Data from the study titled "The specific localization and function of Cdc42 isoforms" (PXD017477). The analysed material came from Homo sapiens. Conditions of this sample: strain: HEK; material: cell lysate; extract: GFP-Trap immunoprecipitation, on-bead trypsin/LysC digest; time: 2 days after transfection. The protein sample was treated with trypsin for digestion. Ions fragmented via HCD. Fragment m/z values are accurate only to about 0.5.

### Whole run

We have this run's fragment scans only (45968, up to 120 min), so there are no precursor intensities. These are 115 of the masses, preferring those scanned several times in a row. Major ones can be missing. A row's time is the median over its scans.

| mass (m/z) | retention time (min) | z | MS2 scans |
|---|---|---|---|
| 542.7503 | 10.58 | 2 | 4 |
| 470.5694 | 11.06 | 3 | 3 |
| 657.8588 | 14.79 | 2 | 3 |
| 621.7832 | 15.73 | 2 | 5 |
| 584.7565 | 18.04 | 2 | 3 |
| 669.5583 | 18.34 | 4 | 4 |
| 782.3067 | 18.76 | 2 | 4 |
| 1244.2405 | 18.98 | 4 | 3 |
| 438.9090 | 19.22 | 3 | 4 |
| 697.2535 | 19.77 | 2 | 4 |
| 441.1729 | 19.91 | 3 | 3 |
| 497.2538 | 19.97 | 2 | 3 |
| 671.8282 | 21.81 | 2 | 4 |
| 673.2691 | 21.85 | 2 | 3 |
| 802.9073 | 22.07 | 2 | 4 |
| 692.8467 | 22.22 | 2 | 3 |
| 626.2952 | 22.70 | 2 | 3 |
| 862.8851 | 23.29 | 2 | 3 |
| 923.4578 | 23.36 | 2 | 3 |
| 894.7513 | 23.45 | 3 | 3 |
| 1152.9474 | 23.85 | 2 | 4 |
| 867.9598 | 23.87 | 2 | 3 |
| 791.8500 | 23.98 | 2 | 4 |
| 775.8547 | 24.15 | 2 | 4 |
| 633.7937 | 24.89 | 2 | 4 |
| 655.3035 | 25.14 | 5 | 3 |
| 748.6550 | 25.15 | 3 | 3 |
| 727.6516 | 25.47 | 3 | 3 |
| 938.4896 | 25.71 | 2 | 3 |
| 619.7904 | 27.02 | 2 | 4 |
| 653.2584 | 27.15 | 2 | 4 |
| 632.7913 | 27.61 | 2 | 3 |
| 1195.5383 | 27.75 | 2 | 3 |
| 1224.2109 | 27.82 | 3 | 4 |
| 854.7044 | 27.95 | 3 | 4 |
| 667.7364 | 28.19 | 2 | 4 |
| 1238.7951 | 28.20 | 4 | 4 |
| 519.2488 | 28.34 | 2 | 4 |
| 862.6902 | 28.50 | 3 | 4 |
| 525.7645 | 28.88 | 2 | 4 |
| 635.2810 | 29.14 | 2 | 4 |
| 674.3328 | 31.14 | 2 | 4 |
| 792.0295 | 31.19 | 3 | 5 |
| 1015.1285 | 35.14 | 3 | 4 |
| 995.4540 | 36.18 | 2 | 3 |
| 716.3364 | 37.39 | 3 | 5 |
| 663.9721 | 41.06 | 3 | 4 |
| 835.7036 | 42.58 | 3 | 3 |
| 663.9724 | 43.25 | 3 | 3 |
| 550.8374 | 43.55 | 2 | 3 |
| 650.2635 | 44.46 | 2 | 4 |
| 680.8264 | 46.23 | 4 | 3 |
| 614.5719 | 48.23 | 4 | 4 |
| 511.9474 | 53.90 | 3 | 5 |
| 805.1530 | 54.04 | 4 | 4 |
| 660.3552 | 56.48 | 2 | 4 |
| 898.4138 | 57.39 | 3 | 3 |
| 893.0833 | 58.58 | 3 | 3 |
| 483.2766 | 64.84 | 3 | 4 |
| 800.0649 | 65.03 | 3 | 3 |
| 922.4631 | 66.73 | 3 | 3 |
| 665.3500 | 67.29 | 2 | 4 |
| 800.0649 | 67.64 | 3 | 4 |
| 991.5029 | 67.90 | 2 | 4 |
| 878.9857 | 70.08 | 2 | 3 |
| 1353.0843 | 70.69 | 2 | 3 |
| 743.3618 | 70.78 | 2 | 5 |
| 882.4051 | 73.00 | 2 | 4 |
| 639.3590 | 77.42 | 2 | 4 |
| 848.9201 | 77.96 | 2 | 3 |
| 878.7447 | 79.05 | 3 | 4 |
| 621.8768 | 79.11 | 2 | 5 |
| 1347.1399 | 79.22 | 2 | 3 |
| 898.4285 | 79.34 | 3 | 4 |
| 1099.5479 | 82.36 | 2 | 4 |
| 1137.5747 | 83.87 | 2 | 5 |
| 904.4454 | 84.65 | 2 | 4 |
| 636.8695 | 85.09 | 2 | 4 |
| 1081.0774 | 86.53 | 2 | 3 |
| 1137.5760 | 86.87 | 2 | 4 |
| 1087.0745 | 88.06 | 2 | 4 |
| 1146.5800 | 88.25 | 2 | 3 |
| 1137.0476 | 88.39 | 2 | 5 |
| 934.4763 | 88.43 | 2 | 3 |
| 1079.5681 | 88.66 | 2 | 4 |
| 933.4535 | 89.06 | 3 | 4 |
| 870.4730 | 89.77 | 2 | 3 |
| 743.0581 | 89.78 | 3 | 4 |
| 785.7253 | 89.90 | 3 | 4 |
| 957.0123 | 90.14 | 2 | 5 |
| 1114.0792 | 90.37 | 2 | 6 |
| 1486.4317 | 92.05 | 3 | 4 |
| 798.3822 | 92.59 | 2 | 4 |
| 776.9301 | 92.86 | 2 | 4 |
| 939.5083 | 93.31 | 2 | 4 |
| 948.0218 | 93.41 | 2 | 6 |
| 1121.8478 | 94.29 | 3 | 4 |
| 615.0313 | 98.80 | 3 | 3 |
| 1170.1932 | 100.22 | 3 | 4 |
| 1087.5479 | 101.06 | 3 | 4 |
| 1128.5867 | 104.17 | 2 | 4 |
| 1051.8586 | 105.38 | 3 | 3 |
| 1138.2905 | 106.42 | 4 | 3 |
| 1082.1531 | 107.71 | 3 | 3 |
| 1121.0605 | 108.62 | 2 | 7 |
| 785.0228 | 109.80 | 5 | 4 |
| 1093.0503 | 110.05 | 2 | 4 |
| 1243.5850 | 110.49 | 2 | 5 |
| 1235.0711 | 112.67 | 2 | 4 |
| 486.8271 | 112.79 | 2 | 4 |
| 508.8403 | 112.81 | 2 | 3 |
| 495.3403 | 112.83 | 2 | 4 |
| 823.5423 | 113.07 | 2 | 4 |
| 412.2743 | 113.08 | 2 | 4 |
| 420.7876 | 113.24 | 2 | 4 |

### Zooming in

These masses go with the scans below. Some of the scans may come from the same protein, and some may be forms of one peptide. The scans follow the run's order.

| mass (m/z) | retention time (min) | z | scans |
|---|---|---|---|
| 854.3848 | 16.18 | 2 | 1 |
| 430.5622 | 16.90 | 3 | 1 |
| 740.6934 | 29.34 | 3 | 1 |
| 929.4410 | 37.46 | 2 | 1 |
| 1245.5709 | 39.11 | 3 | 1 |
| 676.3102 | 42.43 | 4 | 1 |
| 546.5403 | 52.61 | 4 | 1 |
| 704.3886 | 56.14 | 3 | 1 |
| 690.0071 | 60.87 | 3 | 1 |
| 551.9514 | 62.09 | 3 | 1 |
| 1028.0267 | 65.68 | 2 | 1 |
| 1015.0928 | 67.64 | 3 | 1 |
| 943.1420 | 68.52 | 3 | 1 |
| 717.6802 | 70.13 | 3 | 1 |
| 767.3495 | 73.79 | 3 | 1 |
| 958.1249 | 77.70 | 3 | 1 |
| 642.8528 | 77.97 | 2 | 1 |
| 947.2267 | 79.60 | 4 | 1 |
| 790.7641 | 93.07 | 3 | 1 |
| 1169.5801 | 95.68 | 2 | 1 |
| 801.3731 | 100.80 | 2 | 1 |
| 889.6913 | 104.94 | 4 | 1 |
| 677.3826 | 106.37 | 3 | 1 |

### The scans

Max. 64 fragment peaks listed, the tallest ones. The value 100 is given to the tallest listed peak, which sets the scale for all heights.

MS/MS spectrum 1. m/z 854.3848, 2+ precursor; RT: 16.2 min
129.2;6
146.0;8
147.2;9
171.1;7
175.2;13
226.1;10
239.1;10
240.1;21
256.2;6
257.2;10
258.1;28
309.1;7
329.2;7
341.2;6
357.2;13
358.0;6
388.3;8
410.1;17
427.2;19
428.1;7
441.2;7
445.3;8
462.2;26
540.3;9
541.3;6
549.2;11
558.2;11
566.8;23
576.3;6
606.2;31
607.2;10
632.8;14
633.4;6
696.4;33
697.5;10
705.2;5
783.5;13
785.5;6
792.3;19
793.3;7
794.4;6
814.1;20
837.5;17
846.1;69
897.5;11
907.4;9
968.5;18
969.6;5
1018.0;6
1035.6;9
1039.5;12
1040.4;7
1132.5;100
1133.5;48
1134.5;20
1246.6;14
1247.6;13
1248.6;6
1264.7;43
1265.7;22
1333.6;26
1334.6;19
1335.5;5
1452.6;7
Peaks accounted for:
| m/z | ion |
|---|---|
| 175.2 | y1 +R |
| 549.2 | y5 |
| 606.2 | y6 +G |
| 705.2 | y7 +V |
| 792.3 | y8 +S |
| 907.4 | y9 +D |
| 1035.6 | y10 +Q |
| 1132.5 | y11 +P |
| 566.8 | y11 2+ |
| 1333.6 | y13 +SN |
| 576.3 | b6 |
| 171.1 | b2-H2O |
| 258.1 | b3-H2O |
| 357.2 | b4-H2O |
| 558.2 | b6-H2O |
| 783.5 | b8-H2O |
| 462.2 | y4 or b5 |
| 1246.6 | y12 or b13 |
| 607.2 | y6 isotope |
| 793.3 | y8 isotope |
| 1133.5 | y11 isotope |
| 1334.6 | y13 isotope |
Plausible peptides:
1) TSSVSNPQDSVGSPCSR: strong, 90%
Source protein: Paxillin (PXN, P49023)

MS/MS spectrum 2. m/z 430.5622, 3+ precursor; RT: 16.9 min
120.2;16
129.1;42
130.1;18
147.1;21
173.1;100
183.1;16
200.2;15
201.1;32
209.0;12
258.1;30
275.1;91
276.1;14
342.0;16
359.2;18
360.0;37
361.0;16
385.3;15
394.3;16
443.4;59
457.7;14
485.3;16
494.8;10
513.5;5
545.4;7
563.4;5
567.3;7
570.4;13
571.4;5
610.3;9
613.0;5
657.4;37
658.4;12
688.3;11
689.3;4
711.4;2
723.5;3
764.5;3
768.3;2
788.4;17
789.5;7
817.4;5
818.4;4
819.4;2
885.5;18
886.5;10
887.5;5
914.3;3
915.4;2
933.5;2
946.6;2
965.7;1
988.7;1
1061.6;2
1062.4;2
Peaks accounted for:
| m/z | ion |
|---|---|
| 385.3 | y3 +PLR |
| 513.5 | y4 +K |
| 570.4 | y5 +G |
| 657.4 | y6 +S |
| 788.4 | y7 +M |
| 885.5 | y8 +P |
| 443.4 | y8 2+ |
| 494.8 | y9 2+ +C |
| 545.4 | y10 2+ +T |
| 201.1 | b2 +TV |
| 183.1 | b2-H2O |
| 173.1 | a2 |
| 571.4 | y5 isotope |
| 658.4 | y6 isotope |
| 789.5 | y7 isotope |
| 886.5 | y8 isotope |
Plausible peptides:
1) TVTCPMSGKPLR: strong, 90%
Source protein: Nitric oxide synthase-interacting protein (NOSIP, Q9Y314)

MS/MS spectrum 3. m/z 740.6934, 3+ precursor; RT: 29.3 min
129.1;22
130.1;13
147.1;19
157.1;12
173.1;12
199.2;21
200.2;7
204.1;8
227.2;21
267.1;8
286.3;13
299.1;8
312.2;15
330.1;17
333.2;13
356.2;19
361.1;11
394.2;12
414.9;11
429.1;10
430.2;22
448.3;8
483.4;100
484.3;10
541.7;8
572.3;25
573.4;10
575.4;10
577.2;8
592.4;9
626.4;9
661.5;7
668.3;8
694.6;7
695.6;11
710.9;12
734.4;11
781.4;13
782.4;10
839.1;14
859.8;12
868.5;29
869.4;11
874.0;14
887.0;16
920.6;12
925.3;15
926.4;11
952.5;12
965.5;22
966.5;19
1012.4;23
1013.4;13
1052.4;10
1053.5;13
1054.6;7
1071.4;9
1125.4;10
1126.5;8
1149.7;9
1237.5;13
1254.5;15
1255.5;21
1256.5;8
Peaks accounted for:
| m/z | ion |
|---|---|
| 361.1 | y3 +VSR |
| 572.3 | y6 +PGG |
| 868.5 | y9 +PAQ |
| 965.5 | y10 +P |
| 483.4 | y10 2+ |
| 1052.4 | y11 +S |
| 1149.7 | y12 +P |
| 575.4 | y12 2+ |
| 710.9 | y15 2+ +PSS |
| 267.1 | b2 +EH |
| 430.2 | b3 +Y |
| 626.4 | b5 +PV |
| 1071.4 | b10 |
| 1255.5 | b12 +PS |
| 157.1 | y1-H2O |
| 887.0 | y19-H2O 2+ |
| 1053.5 | b10-H2O |
| 1237.5 | b12-H2O |
| 573.4 | y6 isotope |
| 869.4 | y9 isotope |
| 1054.6 | b10-H2O isotope |
| 1256.5 | b12 isotope |
Plausible peptides:
1) EHYPVSSPSSPSPPAQPGGVSR: strong, 90%
Source protein: Ankyrin repeat domain-containing protein 17 (ANKRD17, O75179)

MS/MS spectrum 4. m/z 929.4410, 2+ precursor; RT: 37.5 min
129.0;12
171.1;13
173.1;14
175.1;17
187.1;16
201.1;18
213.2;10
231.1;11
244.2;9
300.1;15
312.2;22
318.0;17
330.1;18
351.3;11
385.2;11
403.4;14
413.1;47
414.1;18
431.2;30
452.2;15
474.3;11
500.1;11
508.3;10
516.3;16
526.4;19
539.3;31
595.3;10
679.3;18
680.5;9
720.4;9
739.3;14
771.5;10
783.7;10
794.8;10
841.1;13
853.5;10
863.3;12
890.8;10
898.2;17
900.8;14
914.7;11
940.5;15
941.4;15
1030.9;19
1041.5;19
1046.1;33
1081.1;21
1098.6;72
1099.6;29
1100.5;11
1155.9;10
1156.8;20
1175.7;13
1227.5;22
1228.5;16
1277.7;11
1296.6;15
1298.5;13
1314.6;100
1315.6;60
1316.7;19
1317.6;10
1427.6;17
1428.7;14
Peaks accounted for:
| m/z | ion |
|---|---|
| 351.3 | y3 +CTK |
| 452.2 | y4 +T |
| 539.3 | y5 +S |
| 739.3 | y7 +SL |
| 853.5 | y8 +N |
| 940.5 | y9 +S |
| 1041.5 | y10 +T |
| 1098.6 | y11 +G |
| 1227.5 | y12 +E |
| 1314.6 | y13 +S |
| 1427.6 | y14 +I |
| 201.1 | b2 +LS |
| 330.1 | b3 +E |
| 431.2 | b4 +T |
| 312.2 | b3-H2O |
| 413.1 | b4-H2O |
| 526.4 | b5-H2O |
| 173.1 | a2 |
| 516.3 | a5 |
| 414.1 | b4-H2O isotope |
| 1099.6 | y11 isotope |
| 1228.5 | y12 isotope |
| 1315.6 | y13 isotope |
| 1428.7 | y14 isotope |
Plausible peptides:
1) LSETISEGTSNSLSTCTK: strong, 90%
Source protein: Ankyrin repeat domain-containing protein 17 (ANKRD17, O75179)

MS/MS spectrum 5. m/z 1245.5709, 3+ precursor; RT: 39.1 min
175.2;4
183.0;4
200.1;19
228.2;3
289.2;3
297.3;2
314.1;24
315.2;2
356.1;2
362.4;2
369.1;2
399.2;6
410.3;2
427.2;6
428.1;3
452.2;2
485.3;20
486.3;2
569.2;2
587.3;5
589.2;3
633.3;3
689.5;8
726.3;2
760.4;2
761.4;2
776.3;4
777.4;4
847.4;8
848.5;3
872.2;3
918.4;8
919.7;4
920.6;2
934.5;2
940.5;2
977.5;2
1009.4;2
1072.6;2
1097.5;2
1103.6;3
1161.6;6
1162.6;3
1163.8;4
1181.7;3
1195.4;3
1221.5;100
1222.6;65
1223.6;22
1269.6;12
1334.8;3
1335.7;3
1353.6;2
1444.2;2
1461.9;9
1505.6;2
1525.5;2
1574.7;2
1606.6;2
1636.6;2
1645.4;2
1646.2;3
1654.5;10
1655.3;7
Peaks accounted for:
| m/z | ion |
|---|---|
| 587.3 | y5 |
| 761.4 | y7 +SS |
| 1461.9 | y26 2+ |
| 1654.5 | y30 2+ |
| 1221.5 | y33 3+ +QNL |
| 200.1 | b2 +AQ |
| 314.1 | b3 +N |
| 427.2 | b4 +L |
| 726.3 | b7 +PDS |
| 1444.2 | b26 2+ |
| 569.2 | y5-H2O |
| 183.0 | b2-NH3 |
Plausible peptides:
1) AQNLPDSSPTQNYISMHSSQN(deam)VQTQESSSPQSQK: very weak, 20%
2) AQNLPDSSPTQNYISMHSSQNVQ(deam)TQESSSPQSQK: very weak, 15%
3) AQNLPDSSPTQNYISMHSSQNVQTQESSSPQSQK isolated at M+1: very weak, 15%
4) AQNLPDSSPTQNYISMHSSQNVQTQ(deam)ESSSPQSQK: very weak, 15%
5) something else: very weak, 35%
Source protein: Glutamine and serine-rich protein 1 (QSER1, Q2KHR3), if the peptide is right

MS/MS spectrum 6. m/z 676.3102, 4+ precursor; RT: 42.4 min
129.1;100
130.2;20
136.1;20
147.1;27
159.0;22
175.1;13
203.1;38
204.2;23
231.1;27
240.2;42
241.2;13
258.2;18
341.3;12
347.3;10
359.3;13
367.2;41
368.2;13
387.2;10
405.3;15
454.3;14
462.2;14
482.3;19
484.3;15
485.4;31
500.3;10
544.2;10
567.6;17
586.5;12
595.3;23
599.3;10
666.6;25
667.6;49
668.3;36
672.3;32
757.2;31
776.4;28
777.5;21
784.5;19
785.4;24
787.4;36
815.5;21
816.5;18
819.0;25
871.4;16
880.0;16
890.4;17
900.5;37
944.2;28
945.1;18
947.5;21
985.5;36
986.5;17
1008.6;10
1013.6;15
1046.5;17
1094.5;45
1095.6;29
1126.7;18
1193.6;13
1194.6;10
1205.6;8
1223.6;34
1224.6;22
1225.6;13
Peaks accounted for:
| m/z | ion |
|---|---|
| 147.1 | y1 +K |
| 347.3 | y3 +TV |
| 484.3 | y4 +H |
| 599.3 | y5 +D |
| 785.4 | y7 +GE |
| 1046.5 | y10 +ASC |
| 1193.6 | y11 +F |
| 815.5 | y14 2+ +WLH |
| 544.2 | y14 3+ |
| 880.0 | y15 2+ +E |
| 944.2 | y17 2+ +GA |
| 1008.6 | y18 2+ +E |
| 231.1 | b2 +TE |
| 359.3 | b3 +Q |
| 129.1 | y1-H2O |
| 203.1 | a2 |
| 159.0 | imm W |
| 1194.6 | y11 isotope |
Plausible peptides:
1) TEQKEAEGAEWLHFASCGEDHTVK: strong, 90%
Source protein: Elongator complex protein 2 (ELP2, Q6IA86)

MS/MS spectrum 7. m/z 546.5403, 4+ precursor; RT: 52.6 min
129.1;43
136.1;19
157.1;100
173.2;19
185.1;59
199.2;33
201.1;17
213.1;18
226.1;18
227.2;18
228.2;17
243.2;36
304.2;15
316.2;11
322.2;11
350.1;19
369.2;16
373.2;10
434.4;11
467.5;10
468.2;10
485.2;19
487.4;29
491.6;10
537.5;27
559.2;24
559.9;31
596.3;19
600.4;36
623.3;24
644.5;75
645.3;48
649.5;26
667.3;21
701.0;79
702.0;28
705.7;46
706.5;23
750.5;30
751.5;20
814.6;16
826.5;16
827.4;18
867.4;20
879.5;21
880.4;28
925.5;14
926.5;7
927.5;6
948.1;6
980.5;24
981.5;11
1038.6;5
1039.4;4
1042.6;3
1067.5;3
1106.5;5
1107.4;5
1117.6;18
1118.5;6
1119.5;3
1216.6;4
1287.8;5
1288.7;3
Peaks accounted for:
| m/z | ion |
|---|---|
| 867.4 | y7 |
| 980.5 | y8 +I |
| 1117.6 | y9 +H |
| 559.2 | y9 2+ |
| 373.2 | y9 3+ |
| 1216.6 | y10 +V |
| 1287.8 | y11 +A |
| 644.5 | y11 2+ |
| 701.0 | y12 2+ +I |
| 750.5 | y13 2+ +V |
| 814.6 | y14 2+ +Q |
| 185.1 | b2 +AL |
| 129.1 | y1-H2O |
| 157.1 | a2 |
| 434.4 | y3 or y7 2+ |
| 667.3 | b6-NH3 or y17 3+ |
| 981.5 | y8 isotope |
| 1118.5 | y9 isotope |
| 1288.7 | y11 isotope |
Plausible peptides:
1) ALNQEQVIAVHIDNGFMRK: very strong, 99%
Source protein: GMP synthase [glutamine-hydrolyzing] (GMPS, P49915)

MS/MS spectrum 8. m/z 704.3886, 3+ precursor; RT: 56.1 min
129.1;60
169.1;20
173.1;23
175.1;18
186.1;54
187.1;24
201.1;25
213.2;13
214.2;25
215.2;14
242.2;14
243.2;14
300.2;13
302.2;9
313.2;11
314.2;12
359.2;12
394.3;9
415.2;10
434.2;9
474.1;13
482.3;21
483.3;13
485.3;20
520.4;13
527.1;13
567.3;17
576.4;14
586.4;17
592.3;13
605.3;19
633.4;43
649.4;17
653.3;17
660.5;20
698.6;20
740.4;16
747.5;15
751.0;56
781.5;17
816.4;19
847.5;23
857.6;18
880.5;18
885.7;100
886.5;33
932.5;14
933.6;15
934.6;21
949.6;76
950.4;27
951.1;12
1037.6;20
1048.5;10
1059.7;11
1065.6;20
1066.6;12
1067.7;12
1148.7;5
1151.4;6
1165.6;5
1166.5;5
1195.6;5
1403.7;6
Peaks accounted for:
| m/z | ion |
|---|---|
| 175.1 | y1 +R |
| 520.4 | y4 +ESE |
| 633.4 | y5 +L |
| 847.5 | y7 +TL |
| 1059.7 | y9 +VL |
| 885.7 | y16 2+ |
| 949.6 | y17 2+ +K |
| 214.2 | b2 +NV |
| 880.5 | b8 |
| 527.1 | b10 2+ +GD |
| 576.4 | b11 2+ +V |
| 186.1 | a2 |
| 314.2 | a3 |
| 567.3 | b11-H2O 2+ or a6 |
| 698.6 | prec-H2O 3+ |
Plausible peptides:
1) NVKGPVREGDVLTLLESER: strong, 90%
Source protein: Small ribosomal subunit protein eS28 (RPS28, P62857)

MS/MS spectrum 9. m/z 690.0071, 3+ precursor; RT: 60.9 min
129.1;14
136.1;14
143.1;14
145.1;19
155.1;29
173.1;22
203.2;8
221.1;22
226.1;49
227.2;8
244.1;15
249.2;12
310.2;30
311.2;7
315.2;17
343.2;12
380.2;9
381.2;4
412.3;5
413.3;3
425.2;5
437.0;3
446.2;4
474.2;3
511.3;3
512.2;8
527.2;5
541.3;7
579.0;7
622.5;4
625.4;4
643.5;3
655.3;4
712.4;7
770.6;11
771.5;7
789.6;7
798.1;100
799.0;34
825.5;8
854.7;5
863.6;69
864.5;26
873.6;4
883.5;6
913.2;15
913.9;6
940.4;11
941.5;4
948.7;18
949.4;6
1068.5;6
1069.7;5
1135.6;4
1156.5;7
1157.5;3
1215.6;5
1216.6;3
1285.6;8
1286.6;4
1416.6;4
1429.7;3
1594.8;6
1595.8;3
Peaks accounted for:
| m/z | ion |
|---|---|
| 310.2 | y2 +YK |
| 425.2 | y3 +D |
| 512.2 | y4 +S |
| 625.4 | y5 +L |
| 712.4 | y6 +S |
| 825.5 | y7 +I |
| 940.4 | y8 +D |
| 1068.5 | y9 +K |
| 1215.6 | y10 +F |
| 1594.8 | y14 |
| 798.1 | y14 2+ |
| 863.6 | y15 2+ +M |
| 913.2 | y16 2+ +V |
| 948.7 | y17 2+ +A |
| 173.1 | b2 +AT |
| 244.1 | b3 +A |
| 343.2 | b4 +V |
| 474.2 | b5 +M |
| 622.5 | b12 2+ |
| 129.1 | y1-H2O |
| 155.1 | b2-H2O |
| 226.1 | b3-H2O |
| 145.1 | a2 |
| 315.2 | a4 |
| 136.1 | imm Y |
| 941.5 | y8 isotope |
| 1069.7 | y9 isotope |
| 1216.6 | y10 isotope |
| 1595.8 | y14 isotope |
Plausible peptides:
1) ATAVMPD(-h2o)GQFKDISLSDYK: strong, 85%
2) something else: very weak, 15%
Source protein: Peroxiredoxin-1 (PRDX1, Q06830)

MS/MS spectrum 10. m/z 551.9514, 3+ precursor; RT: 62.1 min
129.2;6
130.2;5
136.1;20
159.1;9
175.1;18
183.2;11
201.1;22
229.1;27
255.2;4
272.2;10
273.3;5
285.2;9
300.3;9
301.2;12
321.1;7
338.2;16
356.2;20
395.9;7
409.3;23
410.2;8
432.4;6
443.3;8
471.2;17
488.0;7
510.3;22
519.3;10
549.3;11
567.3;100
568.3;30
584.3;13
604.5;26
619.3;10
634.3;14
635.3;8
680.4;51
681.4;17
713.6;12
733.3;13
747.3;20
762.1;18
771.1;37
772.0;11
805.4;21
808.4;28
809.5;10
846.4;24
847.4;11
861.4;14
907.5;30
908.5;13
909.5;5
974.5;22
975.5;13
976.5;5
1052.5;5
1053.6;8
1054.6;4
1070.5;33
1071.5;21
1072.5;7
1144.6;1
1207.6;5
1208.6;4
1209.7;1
Peaks accounted for:
| m/z | ion |
|---|---|
| 175.1 | y1 +R |
| 338.2 | y2 +Y |
| 409.3 | y3 +A |
| 510.3 | y4 +T |
| 567.3 | y5 +G |
| 680.4 | y6 +L |
| 808.4 | y7 +Q |
| 907.5 | y8 +V |
| 1070.5 | y9 +Y |
| 1207.6 | y10 +H |
| 604.5 | y10 2+ |
| 713.6 | y12 2+ +AF |
| 771.1 | y13 2+ +D |
| 229.1 | b2 +ID |
| 300.3 | b3 +A |
| 584.3 | b5 +FH |
| 747.3 | b6 +Y |
| 846.4 | b7 +V |
| 974.5 | b8 +Q |
| 488.0 | b8 2+ |
| 1144.6 | b10 +LG |
| 321.1 | y2-NH3 |
| 549.3 | y5-H2O |
| 395.9 | y7-H2O 2+ |
| 1052.5 | y9-H2O |
| 1053.6 | y9-NH3 |
| 201.1 | a2 |
| 272.2 | a3 |
| 136.1 | imm Y |
| 410.2 | y3 isotope |
| 568.3 | y5 isotope |
| 681.4 | y6 isotope |
| 809.5 | y7 isotope |
| 847.4 | b7 isotope |
| 908.5 | y8 isotope |
| 975.5 | b8 isotope |
| 1054.6 | y9-NH3 isotope |
| 1071.5 | y9 isotope |
| 1208.6 | y10 isotope |
Plausible peptides:
1) IDAFHYVQLGTAYR: very strong, 99%
Source protein: 5'-nucleotidase domain-containing protein 2 (NT5DC2, Q9H857)

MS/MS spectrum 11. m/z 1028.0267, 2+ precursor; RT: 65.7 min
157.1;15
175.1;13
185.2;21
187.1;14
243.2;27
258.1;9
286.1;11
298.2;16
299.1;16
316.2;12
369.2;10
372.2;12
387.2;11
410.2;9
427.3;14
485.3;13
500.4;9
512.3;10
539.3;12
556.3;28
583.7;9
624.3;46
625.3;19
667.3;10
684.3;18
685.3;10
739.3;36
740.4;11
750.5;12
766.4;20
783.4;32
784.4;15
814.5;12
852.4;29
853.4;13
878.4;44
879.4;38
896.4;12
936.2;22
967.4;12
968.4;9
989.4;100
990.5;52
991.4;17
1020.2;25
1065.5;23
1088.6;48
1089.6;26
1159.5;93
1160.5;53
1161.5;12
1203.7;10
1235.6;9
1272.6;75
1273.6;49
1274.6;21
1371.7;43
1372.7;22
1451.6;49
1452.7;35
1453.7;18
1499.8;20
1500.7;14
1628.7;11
Compared with scan 7, the neutral mass is about 128.09 Da lighter. Recurring here: scan 7's b2. Shifted by that mass: scan 7's y7 to 739.3 (y6 here), y8 to 852.4 (y7 here), y9 to 989.4 (y8 here), y10 to 1088.6 (y9 here), y11 to 1159.5 (y10 here).
Peaks accounted for:
| m/z | ion |
|---|---|
| 175.1 | y1 +R |
| 624.3 | y5 |
| 739.3 | y6 +D |
| 852.4 | y7 +I |
| 989.4 | y8 +H |
| 1088.6 | y9 +V |
| 1159.5 | y10 +A |
| 1272.6 | y11 +I |
| 1371.7 | y12 +V |
| 1499.8 | y13 +Q |
| 750.5 | y13 2+ |
| 1628.7 | y14 +E |
| 936.2 | y16 2+ +NQ |
| 185.2 | b2 +AL |
| 299.1 | b3 +N |
| 427.3 | b4 +Q |
| 556.3 | b5 +E |
| 684.3 | b6 +Q |
| 783.4 | b7 +V |
| 896.4 | b8 +I |
| 967.4 | b9 +A |
| 1203.7 | b11 +VH |
| 410.2 | b4-NH3 |
| 539.3 | b5-NH3 |
| 667.3 | b6-NH3 |
| 766.4 | b7-NH3 |
| 878.4 | b8-H2O |
| 157.1 | a2 or y1-H2O |
| 625.3 | y5 isotope |
| 685.3 | b6 isotope |
| 740.4 | y6 isotope |
| 784.4 | b7 isotope |
| 853.4 | y7 isotope |
| 968.4 | b9 isotope |
| 990.5 | y8 isotope |
| 1089.6 | y9 isotope |
| 1160.5 | y10 isotope |
| 1273.6 | y11 isotope |
| 1372.7 | y12 isotope |
| 1500.7 | y13 isotope |
Plausible peptides:
1) ALNQEQVIAVHIDNGFMR: very strong, 99%
Source protein: GMP synthase [glutamine-hydrolyzing] (GMPS, P49915)

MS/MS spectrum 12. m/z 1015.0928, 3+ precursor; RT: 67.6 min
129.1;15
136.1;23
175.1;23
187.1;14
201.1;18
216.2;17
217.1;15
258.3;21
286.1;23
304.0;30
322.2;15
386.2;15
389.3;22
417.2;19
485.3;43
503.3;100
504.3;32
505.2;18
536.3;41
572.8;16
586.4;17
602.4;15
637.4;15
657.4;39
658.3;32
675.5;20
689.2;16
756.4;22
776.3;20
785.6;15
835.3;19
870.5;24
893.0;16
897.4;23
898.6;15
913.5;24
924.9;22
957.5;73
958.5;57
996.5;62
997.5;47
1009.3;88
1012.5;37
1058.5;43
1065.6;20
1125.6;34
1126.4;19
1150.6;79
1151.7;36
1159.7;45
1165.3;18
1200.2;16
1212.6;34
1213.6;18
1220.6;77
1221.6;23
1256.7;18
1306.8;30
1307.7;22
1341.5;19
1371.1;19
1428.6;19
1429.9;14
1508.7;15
Peaks accounted for:
| m/z | ion |
|---|---|
| 175.1 | y1 +R |
| 389.3 | y3 +LT |
| 536.3 | y4 +F |
| 897.4 | y7 +DMD |
| 1012.5 | y8 +D |
| 1125.6 | y9 +L |
| 1212.6 | y10 +S |
| 1341.5 | y11 +E |
| 1428.6 | y12 +S |
| 1371.1 | y23 2+ |
| 216.2 | b2 +QS |
| 286.1 | b3-NH3 |
| 136.1 | imm Y |
| 1213.6 | y10 isotope |
Plausible peptides:
1) QSSSYSDRDTTEEESESLDDMDFLTR: very strong, 99%
Source protein: IQCJ-SCHIP1 readthrough transcript protein (IQCJ-SCHIP1, B3KU38) (or a close relative)

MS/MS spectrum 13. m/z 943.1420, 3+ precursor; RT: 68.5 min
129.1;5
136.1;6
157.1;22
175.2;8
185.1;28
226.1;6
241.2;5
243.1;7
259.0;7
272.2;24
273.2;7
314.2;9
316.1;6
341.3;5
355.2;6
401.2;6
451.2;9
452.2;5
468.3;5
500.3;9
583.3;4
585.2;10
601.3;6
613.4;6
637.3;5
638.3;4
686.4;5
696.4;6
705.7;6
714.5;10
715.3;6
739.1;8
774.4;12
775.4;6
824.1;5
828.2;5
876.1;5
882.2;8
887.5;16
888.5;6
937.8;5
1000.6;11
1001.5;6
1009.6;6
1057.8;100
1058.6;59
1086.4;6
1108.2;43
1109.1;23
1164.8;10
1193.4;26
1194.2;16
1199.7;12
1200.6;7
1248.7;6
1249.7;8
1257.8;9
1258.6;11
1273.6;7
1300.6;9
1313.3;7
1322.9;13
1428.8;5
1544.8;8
Peaks accounted for:
| m/z | ion |
|---|---|
| 175.2 | y1 +R |
| 451.2 | y3 +IY |
| 226.1 | y3 2+ |
| 637.3 | y5 +AD |
| 774.4 | y6 +H |
| 887.5 | y7 +I |
| 1000.6 | y8 +I |
| 1300.6 | y10 +YH |
| 1428.8 | y11 +K |
| 824.1 | y13 2+ +CD |
| 1057.8 | y17 2+ |
| 1108.2 | y18 2+ +T |
| 739.1 | y18 3+ |
| 1164.8 | y19 2+ +L |
| 1193.4 | y20 2+ +G |
| 1257.8 | y21 2+ +E |
| 882.2 | y22 3+ +E |
| 185.1 | b2 +AL |
| 314.2 | b3 +E |
| 500.3 | b5 +EG |
| 613.4 | b6 +L |
| 714.5 | b7 +T |
| 1248.7 | y21-H2O 2+ |
| 1313.3 | y22-H2O 2+ |
| 696.4 | b7-H2O |
| 585.2 | a6 |
| 686.4 | a7 |
| 157.1 | a2 or y1-H2O |
| 136.1 | imm Y |
| 775.4 | y6 isotope |
| 888.5 | y7 isotope |
| 1001.5 | y8 isotope |
Plausible peptides:
1) ALEEGLTPQEICDKYHIIHADIYR: strong, 90%
Source protein: Methionine--tRNA ligase, cytoplasmic (MARS1, P56192)

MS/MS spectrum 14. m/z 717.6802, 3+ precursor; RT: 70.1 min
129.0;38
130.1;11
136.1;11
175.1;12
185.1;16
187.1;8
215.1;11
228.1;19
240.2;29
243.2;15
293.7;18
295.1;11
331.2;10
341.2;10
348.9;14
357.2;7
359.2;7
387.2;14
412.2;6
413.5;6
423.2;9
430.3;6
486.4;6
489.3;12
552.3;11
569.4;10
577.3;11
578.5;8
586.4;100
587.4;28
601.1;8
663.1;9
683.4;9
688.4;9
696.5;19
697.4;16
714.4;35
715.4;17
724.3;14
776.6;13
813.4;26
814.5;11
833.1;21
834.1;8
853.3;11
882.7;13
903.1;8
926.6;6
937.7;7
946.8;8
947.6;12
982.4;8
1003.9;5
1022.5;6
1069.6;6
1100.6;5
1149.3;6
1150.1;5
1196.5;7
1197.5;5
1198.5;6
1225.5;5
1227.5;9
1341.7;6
Peaks accounted for:
| m/z | ion |
|---|---|
| 295.1 | y2 +FE |
| 423.2 | y3 +K |
| 552.3 | y4 +E |
| 724.3 | y6 +GD |
| 853.3 | y7 +E |
| 982.4 | y8 +E |
| 1196.5 | y10 +DV |
| 663.1 | y11 2+ +K |
| 947.6 | y16 2+ |
| 1003.9 | y17 2+ +L |
| 387.2 | b4 |
| 486.4 | b5 +V |
| 240.2 | b3-H2O |
| 696.5 | b7-H2O |
| 937.7 | b9-H2O |
| 359.2 | a4 |
| 714.4 | b7 or b13 2+ |
| 1197.5 | y10 isotope |
Plausible peptides:
1) GSLEVLN(deam)LKDVEEGDEKFE: moderate, 80%
2) GSLEVLNLKDVEEGDEKFE isolated at M+1: very weak, 5%
3) something else: very weak, 15%
Source protein: Ribosome maturation protein SBDS (SBDS, Q9Y3A5)

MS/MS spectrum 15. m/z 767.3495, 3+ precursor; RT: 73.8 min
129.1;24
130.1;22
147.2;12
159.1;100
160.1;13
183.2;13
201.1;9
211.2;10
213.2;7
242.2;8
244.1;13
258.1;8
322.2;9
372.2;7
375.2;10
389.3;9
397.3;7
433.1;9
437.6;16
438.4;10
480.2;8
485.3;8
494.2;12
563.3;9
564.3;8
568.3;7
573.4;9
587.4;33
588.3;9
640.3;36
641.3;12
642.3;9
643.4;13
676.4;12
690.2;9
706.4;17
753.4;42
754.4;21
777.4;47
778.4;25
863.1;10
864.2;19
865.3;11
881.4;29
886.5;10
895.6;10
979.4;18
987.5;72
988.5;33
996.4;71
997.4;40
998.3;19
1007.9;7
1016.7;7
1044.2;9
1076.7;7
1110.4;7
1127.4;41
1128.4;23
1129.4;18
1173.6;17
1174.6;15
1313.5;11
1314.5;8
Peaks accounted for:
| m/z | ion |
|---|---|
| 147.2 | y1 +K |
| 397.3 | y3 +CM[+15.9949] |
| 640.3 | y6 +CT[-18.0106]G |
| 753.4 | y7 +L |
| 881.4 | y8 +Q |
| 996.4 | y9 +D |
| 1127.4 | y10 +M |
| 1313.5 | y11 +W |
| 706.4 | b6 |
| 777.4 | b7 +A |
| 389.3 | b7 2+ |
| 437.6 | b8 2+ +P |
| 987.5 | b9 +L |
| 494.2 | b9 2+ |
| 1173.6 | b10 +W |
| 587.4 | b10 2+ |
| 129.1 | y1-H2O |
| 979.4 | y9-NH3 |
| 1110.4 | y10-NH3 |
| 159.1 | imm W |
| 641.3 | y6 isotope |
| 754.4 | y7 isotope |
| 778.4 | b7 isotope |
| 988.5 | b9 isotope |
| 997.4 | y9 isotope |
| 1128.4 | y10 isotope |
| 1174.6 | b10 isotope |
| 1314.5 | y11 isotope |
Plausible peptides:
1) TPLQHEAPLWMDQLCT[-18.0106]GCM[+15.9949]K: very weak, 35%
2) something else: moderate, 65%
Source protein: 5'-nucleotidase domain-containing protein 2 (NT5DC2, Q9H857), if the peptide is right

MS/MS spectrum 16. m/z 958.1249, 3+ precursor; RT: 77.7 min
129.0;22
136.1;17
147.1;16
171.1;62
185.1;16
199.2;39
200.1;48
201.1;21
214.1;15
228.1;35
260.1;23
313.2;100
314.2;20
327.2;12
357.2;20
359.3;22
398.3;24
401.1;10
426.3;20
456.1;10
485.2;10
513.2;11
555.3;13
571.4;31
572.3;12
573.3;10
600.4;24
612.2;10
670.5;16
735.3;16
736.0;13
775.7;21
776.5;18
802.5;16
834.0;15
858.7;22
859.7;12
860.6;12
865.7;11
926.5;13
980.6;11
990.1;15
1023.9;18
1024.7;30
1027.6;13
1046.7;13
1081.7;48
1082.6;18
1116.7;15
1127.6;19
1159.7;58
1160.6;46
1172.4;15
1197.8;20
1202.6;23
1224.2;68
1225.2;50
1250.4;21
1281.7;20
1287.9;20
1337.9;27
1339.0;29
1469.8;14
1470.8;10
Peaks accounted for: no ion series assigned
Plausible peptides: unidentified

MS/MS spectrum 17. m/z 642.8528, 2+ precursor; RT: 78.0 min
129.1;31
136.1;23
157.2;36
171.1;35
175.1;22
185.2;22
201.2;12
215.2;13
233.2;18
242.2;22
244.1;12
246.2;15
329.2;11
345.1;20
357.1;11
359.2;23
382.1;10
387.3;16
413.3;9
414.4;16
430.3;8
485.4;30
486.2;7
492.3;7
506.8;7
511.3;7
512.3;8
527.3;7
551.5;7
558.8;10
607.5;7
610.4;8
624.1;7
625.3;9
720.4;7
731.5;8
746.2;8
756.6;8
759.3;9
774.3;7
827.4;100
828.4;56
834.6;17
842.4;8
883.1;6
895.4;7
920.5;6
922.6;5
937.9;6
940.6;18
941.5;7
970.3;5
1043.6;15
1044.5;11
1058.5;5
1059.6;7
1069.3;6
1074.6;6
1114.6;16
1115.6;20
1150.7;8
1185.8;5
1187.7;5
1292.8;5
Peaks accounted for:
| m/z | ion |
|---|---|
| 175.1 | y1 +R |
| 387.3 | y3 +VL |
| 827.4 | y7 |
| 414.4 | y7 2+ |
| 940.6 | y8 +L |
| 1043.6 | y9 +C |
| 1114.6 | y10 +A |
| 1185.8 | y11 +A |
| 171.1 | b2 +VA |
| 242.2 | b3 +A |
| 345.1 | b4 +C |
| 157.2 | y1-H2O |
| 485.4 | y4-NH3 |
| 922.6 | y8-H2O |
| 430.3 | a5 |
| 527.3 | a6 |
| 486.2 | y4-NH3 isotope |
| 828.4 | y7 isotope |
| 941.5 | y8 isotope |
| 1044.5 | y9 isotope |
Plausible peptides:
1) VAACLPIDDVLR: strong, 90%
Source protein: Protein cereblon (CRBN, Q96SW2)

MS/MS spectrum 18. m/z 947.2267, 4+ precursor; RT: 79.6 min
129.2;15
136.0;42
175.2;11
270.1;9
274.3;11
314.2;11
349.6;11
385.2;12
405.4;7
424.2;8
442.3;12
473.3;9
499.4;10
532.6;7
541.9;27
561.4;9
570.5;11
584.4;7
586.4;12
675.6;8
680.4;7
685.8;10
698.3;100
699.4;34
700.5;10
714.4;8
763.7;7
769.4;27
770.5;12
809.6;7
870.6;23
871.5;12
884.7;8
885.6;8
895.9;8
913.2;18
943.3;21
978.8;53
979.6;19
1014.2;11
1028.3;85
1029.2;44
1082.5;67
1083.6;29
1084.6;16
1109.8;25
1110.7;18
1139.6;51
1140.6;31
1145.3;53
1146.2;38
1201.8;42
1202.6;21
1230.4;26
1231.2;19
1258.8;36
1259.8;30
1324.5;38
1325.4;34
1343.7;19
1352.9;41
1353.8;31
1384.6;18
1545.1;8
Peaks accounted for:
| m/z | ion |
|---|---|
| 175.2 | y1 +R |
| 274.3 | y2 +V |
| 473.3 | y4 +AQ |
| 698.3 | y6 +PQ |
| 769.4 | y7 +A |
| 870.6 | y8 +T |
| 1082.5 | y10 +PD |
| 541.9 | y10 2+ |
| 1139.6 | y11 +G |
| 570.5 | y11 2+ |
| 1384.6 | y14 +GGM |
| 442.3 | b4 |
| 270.1 | b5 2+ +P |
| 809.6 | b8 +QAA |
| 405.4 | b8 2+ |
| 499.4 | b10 2+ +MG |
| 884.7 | b17 2+ |
| 913.2 | b18 2+ +G |
| 978.8 | b19 2+ +M |
| 1028.3 | b20 2+ +V |
| 685.8 | b20 3+ |
| 1145.3 | b22 2+ +YA |
| 1201.8 | b23 2+ +L |
| 1230.4 | b24 2+ +G |
| 1258.8 | b25 2+ +G |
| 1324.5 | b26 2+ +M |
| 1352.9 | b27 2+ +G |
| 1545.1 | b31 2+ |
| 680.4 | y6-H2O |
| 424.2 | b4-H2O |
| 1343.7 | b27-H2O 2+ |
| 129.2 | a1 |
| 385.2 | y3-NH3 or y7 2+ |
| 136.0 | imm Y |
| 699.4 | y6 isotope |
| 770.5 | y7 isotope |
| 871.5 | y8 isotope |
| 1083.6 | y10 isotope |
| 1140.6 | y11 isotope |
Plausible peptides:
1) RATLPQAAMGVATVERDGMVYALGGMGPDTAPQAQVR: very strong, 99%
Source protein: Kelch domain-containing protein 8B (KLHDC8B, Q8IXV7)

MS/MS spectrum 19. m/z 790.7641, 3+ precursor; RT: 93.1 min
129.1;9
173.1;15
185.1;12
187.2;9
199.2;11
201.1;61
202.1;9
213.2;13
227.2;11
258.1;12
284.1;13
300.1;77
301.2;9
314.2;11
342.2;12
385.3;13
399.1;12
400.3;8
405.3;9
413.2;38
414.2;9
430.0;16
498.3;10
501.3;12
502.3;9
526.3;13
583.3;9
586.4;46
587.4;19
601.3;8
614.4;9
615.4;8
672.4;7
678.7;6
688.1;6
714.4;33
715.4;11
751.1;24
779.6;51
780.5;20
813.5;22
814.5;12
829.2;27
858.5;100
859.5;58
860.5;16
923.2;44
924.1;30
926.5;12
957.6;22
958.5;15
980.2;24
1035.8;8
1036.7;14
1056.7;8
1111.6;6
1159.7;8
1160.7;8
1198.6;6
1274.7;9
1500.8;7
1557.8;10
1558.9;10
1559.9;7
Peaks accounted for:
| m/z | ion |
|---|---|
| 400.3 | y3 +RPK |
| 501.3 | y4 +T |
| 614.4 | y5 +L |
| 858.5 | y7 +PF |
| 430.0 | y7 2+ |
| 957.6 | y8 +V |
| 1056.7 | y9 +V |
| 1159.7 | y10 +C |
| 1274.7 | y11 +D |
| 1500.8 | y13 +PE |
| 751.1 | y13 2+ |
| 1557.8 | y14 +G |
| 779.6 | y14 2+ |
| 829.2 | y15 2+ +V |
| 923.2 | y17 2+ +ST |
| 201.1 | b2 +AE |
| 300.1 | b3 +V |
| 413.2 | b4 +L |
| 526.3 | b5 +I |
| 714.4 | b7 +ST |
| 813.5 | b8 +V |
| 129.1 | y1-H2O |
| 227.2 | y2-NH3 |
| 926.5 | b18-H2O 2+ |
| 173.1 | a2 |
| 498.3 | a5 |
| 414.2 | b4 isotope |
| 715.4 | b7 isotope |
| 814.5 | b8 isotope |
| 859.5 | y7 isotope |
| 958.5 | y8 isotope |
| 1558.9 | y14 isotope |
Plausible peptides:
1) AEVLISTVGPEDCVVPFLTRPK: strong, 90%
Source protein: Methionine--tRNA ligase, cytoplasmic (MARS1, P56192)

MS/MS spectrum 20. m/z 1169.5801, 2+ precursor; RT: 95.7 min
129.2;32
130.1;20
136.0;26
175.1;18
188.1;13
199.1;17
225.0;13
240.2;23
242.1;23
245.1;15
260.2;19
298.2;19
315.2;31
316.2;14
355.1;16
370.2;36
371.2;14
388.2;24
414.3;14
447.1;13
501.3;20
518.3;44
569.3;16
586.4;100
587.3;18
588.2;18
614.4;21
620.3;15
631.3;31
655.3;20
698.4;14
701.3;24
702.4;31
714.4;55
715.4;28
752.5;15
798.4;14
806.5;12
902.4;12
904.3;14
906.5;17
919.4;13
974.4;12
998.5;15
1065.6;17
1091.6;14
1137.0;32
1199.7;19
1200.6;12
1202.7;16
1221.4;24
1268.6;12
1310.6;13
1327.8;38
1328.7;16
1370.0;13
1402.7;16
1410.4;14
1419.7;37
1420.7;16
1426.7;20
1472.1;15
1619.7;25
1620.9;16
Peaks accounted for:
| m/z | ion |
|---|---|
| 260.2 | y2 +KL |
| 388.2 | y3 +Q |
| 501.3 | y4 +I |
| 614.4 | y5 +L |
| 1202.7 | y13 |
| 1419.7 | y15 +CN |
| 1619.7 | y17 +SI |
| 315.2 | b3 +QGE |
| 806.5 | b8 |
| 919.4 | b9 +I |
| 370.2 | y3-H2O |
| 798.4 | y7-H2O |
| 1402.7 | y15-NH3 |
| 298.2 | b3-NH3 |
| 518.3 | b5-NH3 |
| 631.3 | b6-NH3 |
| 701.3 | b7-H2O |
| 702.4 | b7-NH3 |
| 902.4 | b9-NH3 |
| 620.3 | a6 |
| 136.0 | imm Y |
| 1420.7 | y15 isotope |
| 1620.9 | y17 isotope |
Plausible peptides:
1) QGEYGLASICNGGGGASAMLIQKL: strong, 90%
Source protein: Acetyl-CoA acetyltransferase, mitochondrial (ACAT1, P24752)

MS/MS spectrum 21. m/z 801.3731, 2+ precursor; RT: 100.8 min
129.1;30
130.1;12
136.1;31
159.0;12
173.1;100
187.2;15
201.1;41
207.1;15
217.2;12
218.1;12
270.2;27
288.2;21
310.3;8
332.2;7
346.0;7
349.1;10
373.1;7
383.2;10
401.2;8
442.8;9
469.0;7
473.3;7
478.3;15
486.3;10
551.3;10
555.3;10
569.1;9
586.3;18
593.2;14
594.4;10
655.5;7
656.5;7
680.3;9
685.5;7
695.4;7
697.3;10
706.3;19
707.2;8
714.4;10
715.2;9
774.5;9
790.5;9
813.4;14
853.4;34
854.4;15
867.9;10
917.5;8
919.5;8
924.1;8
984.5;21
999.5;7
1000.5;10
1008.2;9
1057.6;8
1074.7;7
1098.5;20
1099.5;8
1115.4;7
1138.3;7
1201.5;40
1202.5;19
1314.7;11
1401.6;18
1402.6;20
Peaks accounted for:
| m/z | ion |
|---|---|
| 218.1 | y2 +AK |
| 349.1 | y3 +M |
| 478.3 | y4 +E |
| 593.2 | y5 +D |
| 706.3 | y6 +L |
| 853.4 | y7 +F |
| 984.5 | y8 +M |
| 1098.5 | y9 +N |
| 1201.5 | y10 +C |
| 1401.6 | y12 +SL |
| 201.1 | b2 +SL |
| 288.2 | b3 +S |
| 401.2 | b4 +L |
| 129.1 | y1-H2O |
| 332.2 | y3-NH3 |
| 270.2 | b3-H2O |
| 383.2 | b4-H2O |
| 486.3 | b5-H2O |
| 173.1 | a2 |
| 373.1 | a4 |
| 707.2 | y6 isotope |
| 854.4 | y7 isotope |
| 1099.5 | y9 isotope |
| 1202.5 | y10 isotope |
Plausible peptides:
1) SLSLCNMFLDEMAK: strong, 90%
Source protein: Nck-associated protein 1 (NCKAP1, Q9Y2A7)

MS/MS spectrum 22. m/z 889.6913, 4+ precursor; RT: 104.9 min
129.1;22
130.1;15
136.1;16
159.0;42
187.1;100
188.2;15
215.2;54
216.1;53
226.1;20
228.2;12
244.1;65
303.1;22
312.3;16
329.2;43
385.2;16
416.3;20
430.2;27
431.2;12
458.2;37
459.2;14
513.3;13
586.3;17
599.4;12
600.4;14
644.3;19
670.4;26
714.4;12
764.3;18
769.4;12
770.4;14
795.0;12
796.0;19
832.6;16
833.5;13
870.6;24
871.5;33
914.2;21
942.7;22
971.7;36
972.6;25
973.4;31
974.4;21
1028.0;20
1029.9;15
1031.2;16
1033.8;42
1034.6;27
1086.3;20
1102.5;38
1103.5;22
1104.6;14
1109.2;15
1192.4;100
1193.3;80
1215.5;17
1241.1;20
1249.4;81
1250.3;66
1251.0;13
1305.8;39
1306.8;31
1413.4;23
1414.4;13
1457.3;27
Peaks accounted for:
| m/z | ion |
|---|---|
| 670.4 | y6 |
| 769.4 | y7 +V |
| 385.2 | y7 2+ |
| 870.6 | y8 +T |
| 973.4 | y9 +C |
| 1102.5 | y10 +E |
| 1215.5 | y11 +L |
| 1029.9 | y18 2+ |
| 1086.3 | y19 2+ +L |
| 1192.4 | y21 2+ +PD |
| 1249.4 | y22 2+ +N |
| 1305.8 | y23 2+ +I |
| 1413.4 | y25 2+ +SQ |
| 971.7 | y26 3+ +S |
| 1033.8 | y27 3+ +W |
| 215.2 | b2 +TL |
| 329.2 | b3 +N |
| 458.2 | b4 +E |
| 644.3 | b5 +W |
| 129.1 | y1-H2O |
| 714.4 | b6-NH3 |
| 187.1 | a2 |
| 430.2 | a4 |
| 159.0 | imm W |
| 459.2 | b4 isotope |
| 974.4 | y9 isotope |
| 1103.5 | y10 isotope |
Plausible peptides:
1) TLNEWSSQINPDLVREFPDVLECTVSHAVEK: strong, 90%
Source protein: Glutamate--cysteine ligase regulatory subunit (GCLM, P48507)

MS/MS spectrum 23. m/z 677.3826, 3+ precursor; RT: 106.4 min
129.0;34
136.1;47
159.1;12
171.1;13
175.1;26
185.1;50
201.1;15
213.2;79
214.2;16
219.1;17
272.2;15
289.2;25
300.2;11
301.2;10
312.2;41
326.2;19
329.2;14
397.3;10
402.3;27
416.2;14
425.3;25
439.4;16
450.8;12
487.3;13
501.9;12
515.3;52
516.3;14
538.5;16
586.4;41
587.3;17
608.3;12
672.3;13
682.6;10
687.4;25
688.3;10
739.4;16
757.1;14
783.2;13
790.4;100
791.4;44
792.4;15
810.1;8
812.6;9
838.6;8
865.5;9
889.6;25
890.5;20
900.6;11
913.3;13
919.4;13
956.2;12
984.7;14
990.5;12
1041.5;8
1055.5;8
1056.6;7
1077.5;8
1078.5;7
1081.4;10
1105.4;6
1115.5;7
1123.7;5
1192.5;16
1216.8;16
Peaks accounted for:
| m/z | ion |
|---|---|
| 175.1 | y1 +R |
| 289.2 | y2 +N |
| 402.3 | y3 +L |
| 515.3 | y4 +L |
| 586.4 | y5 +A |
| 687.4 | y6 +T |
| 790.4 | y7 +C |
| 889.6 | y8 +V |
| 990.5 | y9 +T |
| 1077.5 | y10 +S |
| 1192.5 | y11 +D |
| 213.2 | b2 +VL |
| 312.2 | b3 +V |
| 425.3 | b4 +L |
| 538.5 | b5 +L |
| 682.6 | b7 +SG |
| 739.4 | b8 +G |
| 838.6 | b9 +V |
| 672.3 | b14 2+ |
| 272.2 | y2-NH3 |
| 900.6 | y18-H2O 2+ |
| 1123.7 | b12-H2O |
| 185.1 | a2 |
| 397.3 | a4 |
| 516.3 | y4 isotope |
| 587.3 | y5 isotope |
| 688.3 | y6 isotope |
| 791.4 | y7 isotope |
Plausible peptides:
1) VLVLLSGGVDSTVCTALLNR: strong, 90%
Source protein: GMP synthase [glutamine-hydrolyzing] (GMPS, P49915)

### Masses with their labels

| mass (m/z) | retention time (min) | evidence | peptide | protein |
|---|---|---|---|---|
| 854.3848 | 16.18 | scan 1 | TSSVSNPQDSVGSPCSR | PXN |
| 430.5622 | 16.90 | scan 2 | TVTCPMSGKPLR | NOSIP |
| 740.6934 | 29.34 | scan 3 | EHYPVSSPSSPSPPAQPGGVSR | ANKRD17 |
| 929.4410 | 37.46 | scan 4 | LSETISEGTSNSLSTCTK | ANKRD17 |
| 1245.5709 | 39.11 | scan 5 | AQNLPDSSPTQNYISMHSSQN(deam)VQTQESSSPQSQK (only a guess) | QSER1, if the peptide is right |
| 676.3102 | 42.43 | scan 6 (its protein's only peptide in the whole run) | TEQKEAEGAEWLHFASCGEDHTVK | ELP2 (rests on one peptide) |
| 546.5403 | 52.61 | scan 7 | ALNQEQVIAVHIDNGFMRK | GMPS |
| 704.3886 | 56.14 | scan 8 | NVKGPVREGDVLTLLESER | RPS28 |
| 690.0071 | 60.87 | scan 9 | ATAVMPD(-h2o)GQFKDISLSDYK | PRDX1 |
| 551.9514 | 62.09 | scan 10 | IDAFHYVQLGTAYR | NT5DC2 |
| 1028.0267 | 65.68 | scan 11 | ALNQEQVIAVHIDNGFMR | GMPS |
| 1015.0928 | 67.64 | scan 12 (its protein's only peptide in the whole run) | QSSSYSDRDTTEEESESLDDMDFLTR | IQCJ-SCHIP1 (or a close relative) (rests on one peptide) |
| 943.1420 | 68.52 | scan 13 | ALEEGLTPQEICDKYHIIHADIYR | MARS1 |
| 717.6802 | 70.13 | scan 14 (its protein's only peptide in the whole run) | GSLEVLN(deam)LKDVEEGDEKFE (uncertain) | SBDS (rests on one peptide) |
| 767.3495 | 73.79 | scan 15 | TPLQHEAPLWMDQLCT[-18.0106]GCM[+15.9949]K (only a guess) | NT5DC2, if the peptide is right |
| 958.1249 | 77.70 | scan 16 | unlabelled | - |
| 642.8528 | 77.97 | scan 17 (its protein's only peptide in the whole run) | VAACLPIDDVLR | CRBN (rests on one peptide) |
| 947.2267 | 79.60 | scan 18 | RATLPQAAMGVATVERDGMVYALGGMGPDTAPQAQVR | KLHDC8B |
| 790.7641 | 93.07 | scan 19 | AEVLISTVGPEDCVVPFLTRPK | MARS1 |
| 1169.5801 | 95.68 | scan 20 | QGEYGLASICNGGGGASAMLIQKL | ACAT1 |
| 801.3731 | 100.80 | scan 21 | SLSLCNMFLDEMAK | NCKAP1 |
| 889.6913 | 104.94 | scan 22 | TLNEWSSQINPDLVREFPDVLECTVSHAVEK | GCLM |
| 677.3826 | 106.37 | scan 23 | VLVLLSGGVDSTVCTALLNR | GMPS |

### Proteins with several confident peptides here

- Scans 3 and 4: 2 peptides of Ankyrin repeat domain-containing protein 17 (ANKRD17, O75179). These scans cover residues 1675-1692 and 2036-2057 of its 2603 residues.
- Scans 7, 11 and 23: 3 peptides of GMP synthase [glutamine-hydrolyzing] (GMPS, P49915). These scans cover residues 239-277 of its 693 residues.
- Scans 13 and 19: 2 peptides of Methionine--tRNA ligase, cytoplasmic (MARS1, P56192). These scans cover residues 26-47 and 322-345 of its 900 residues.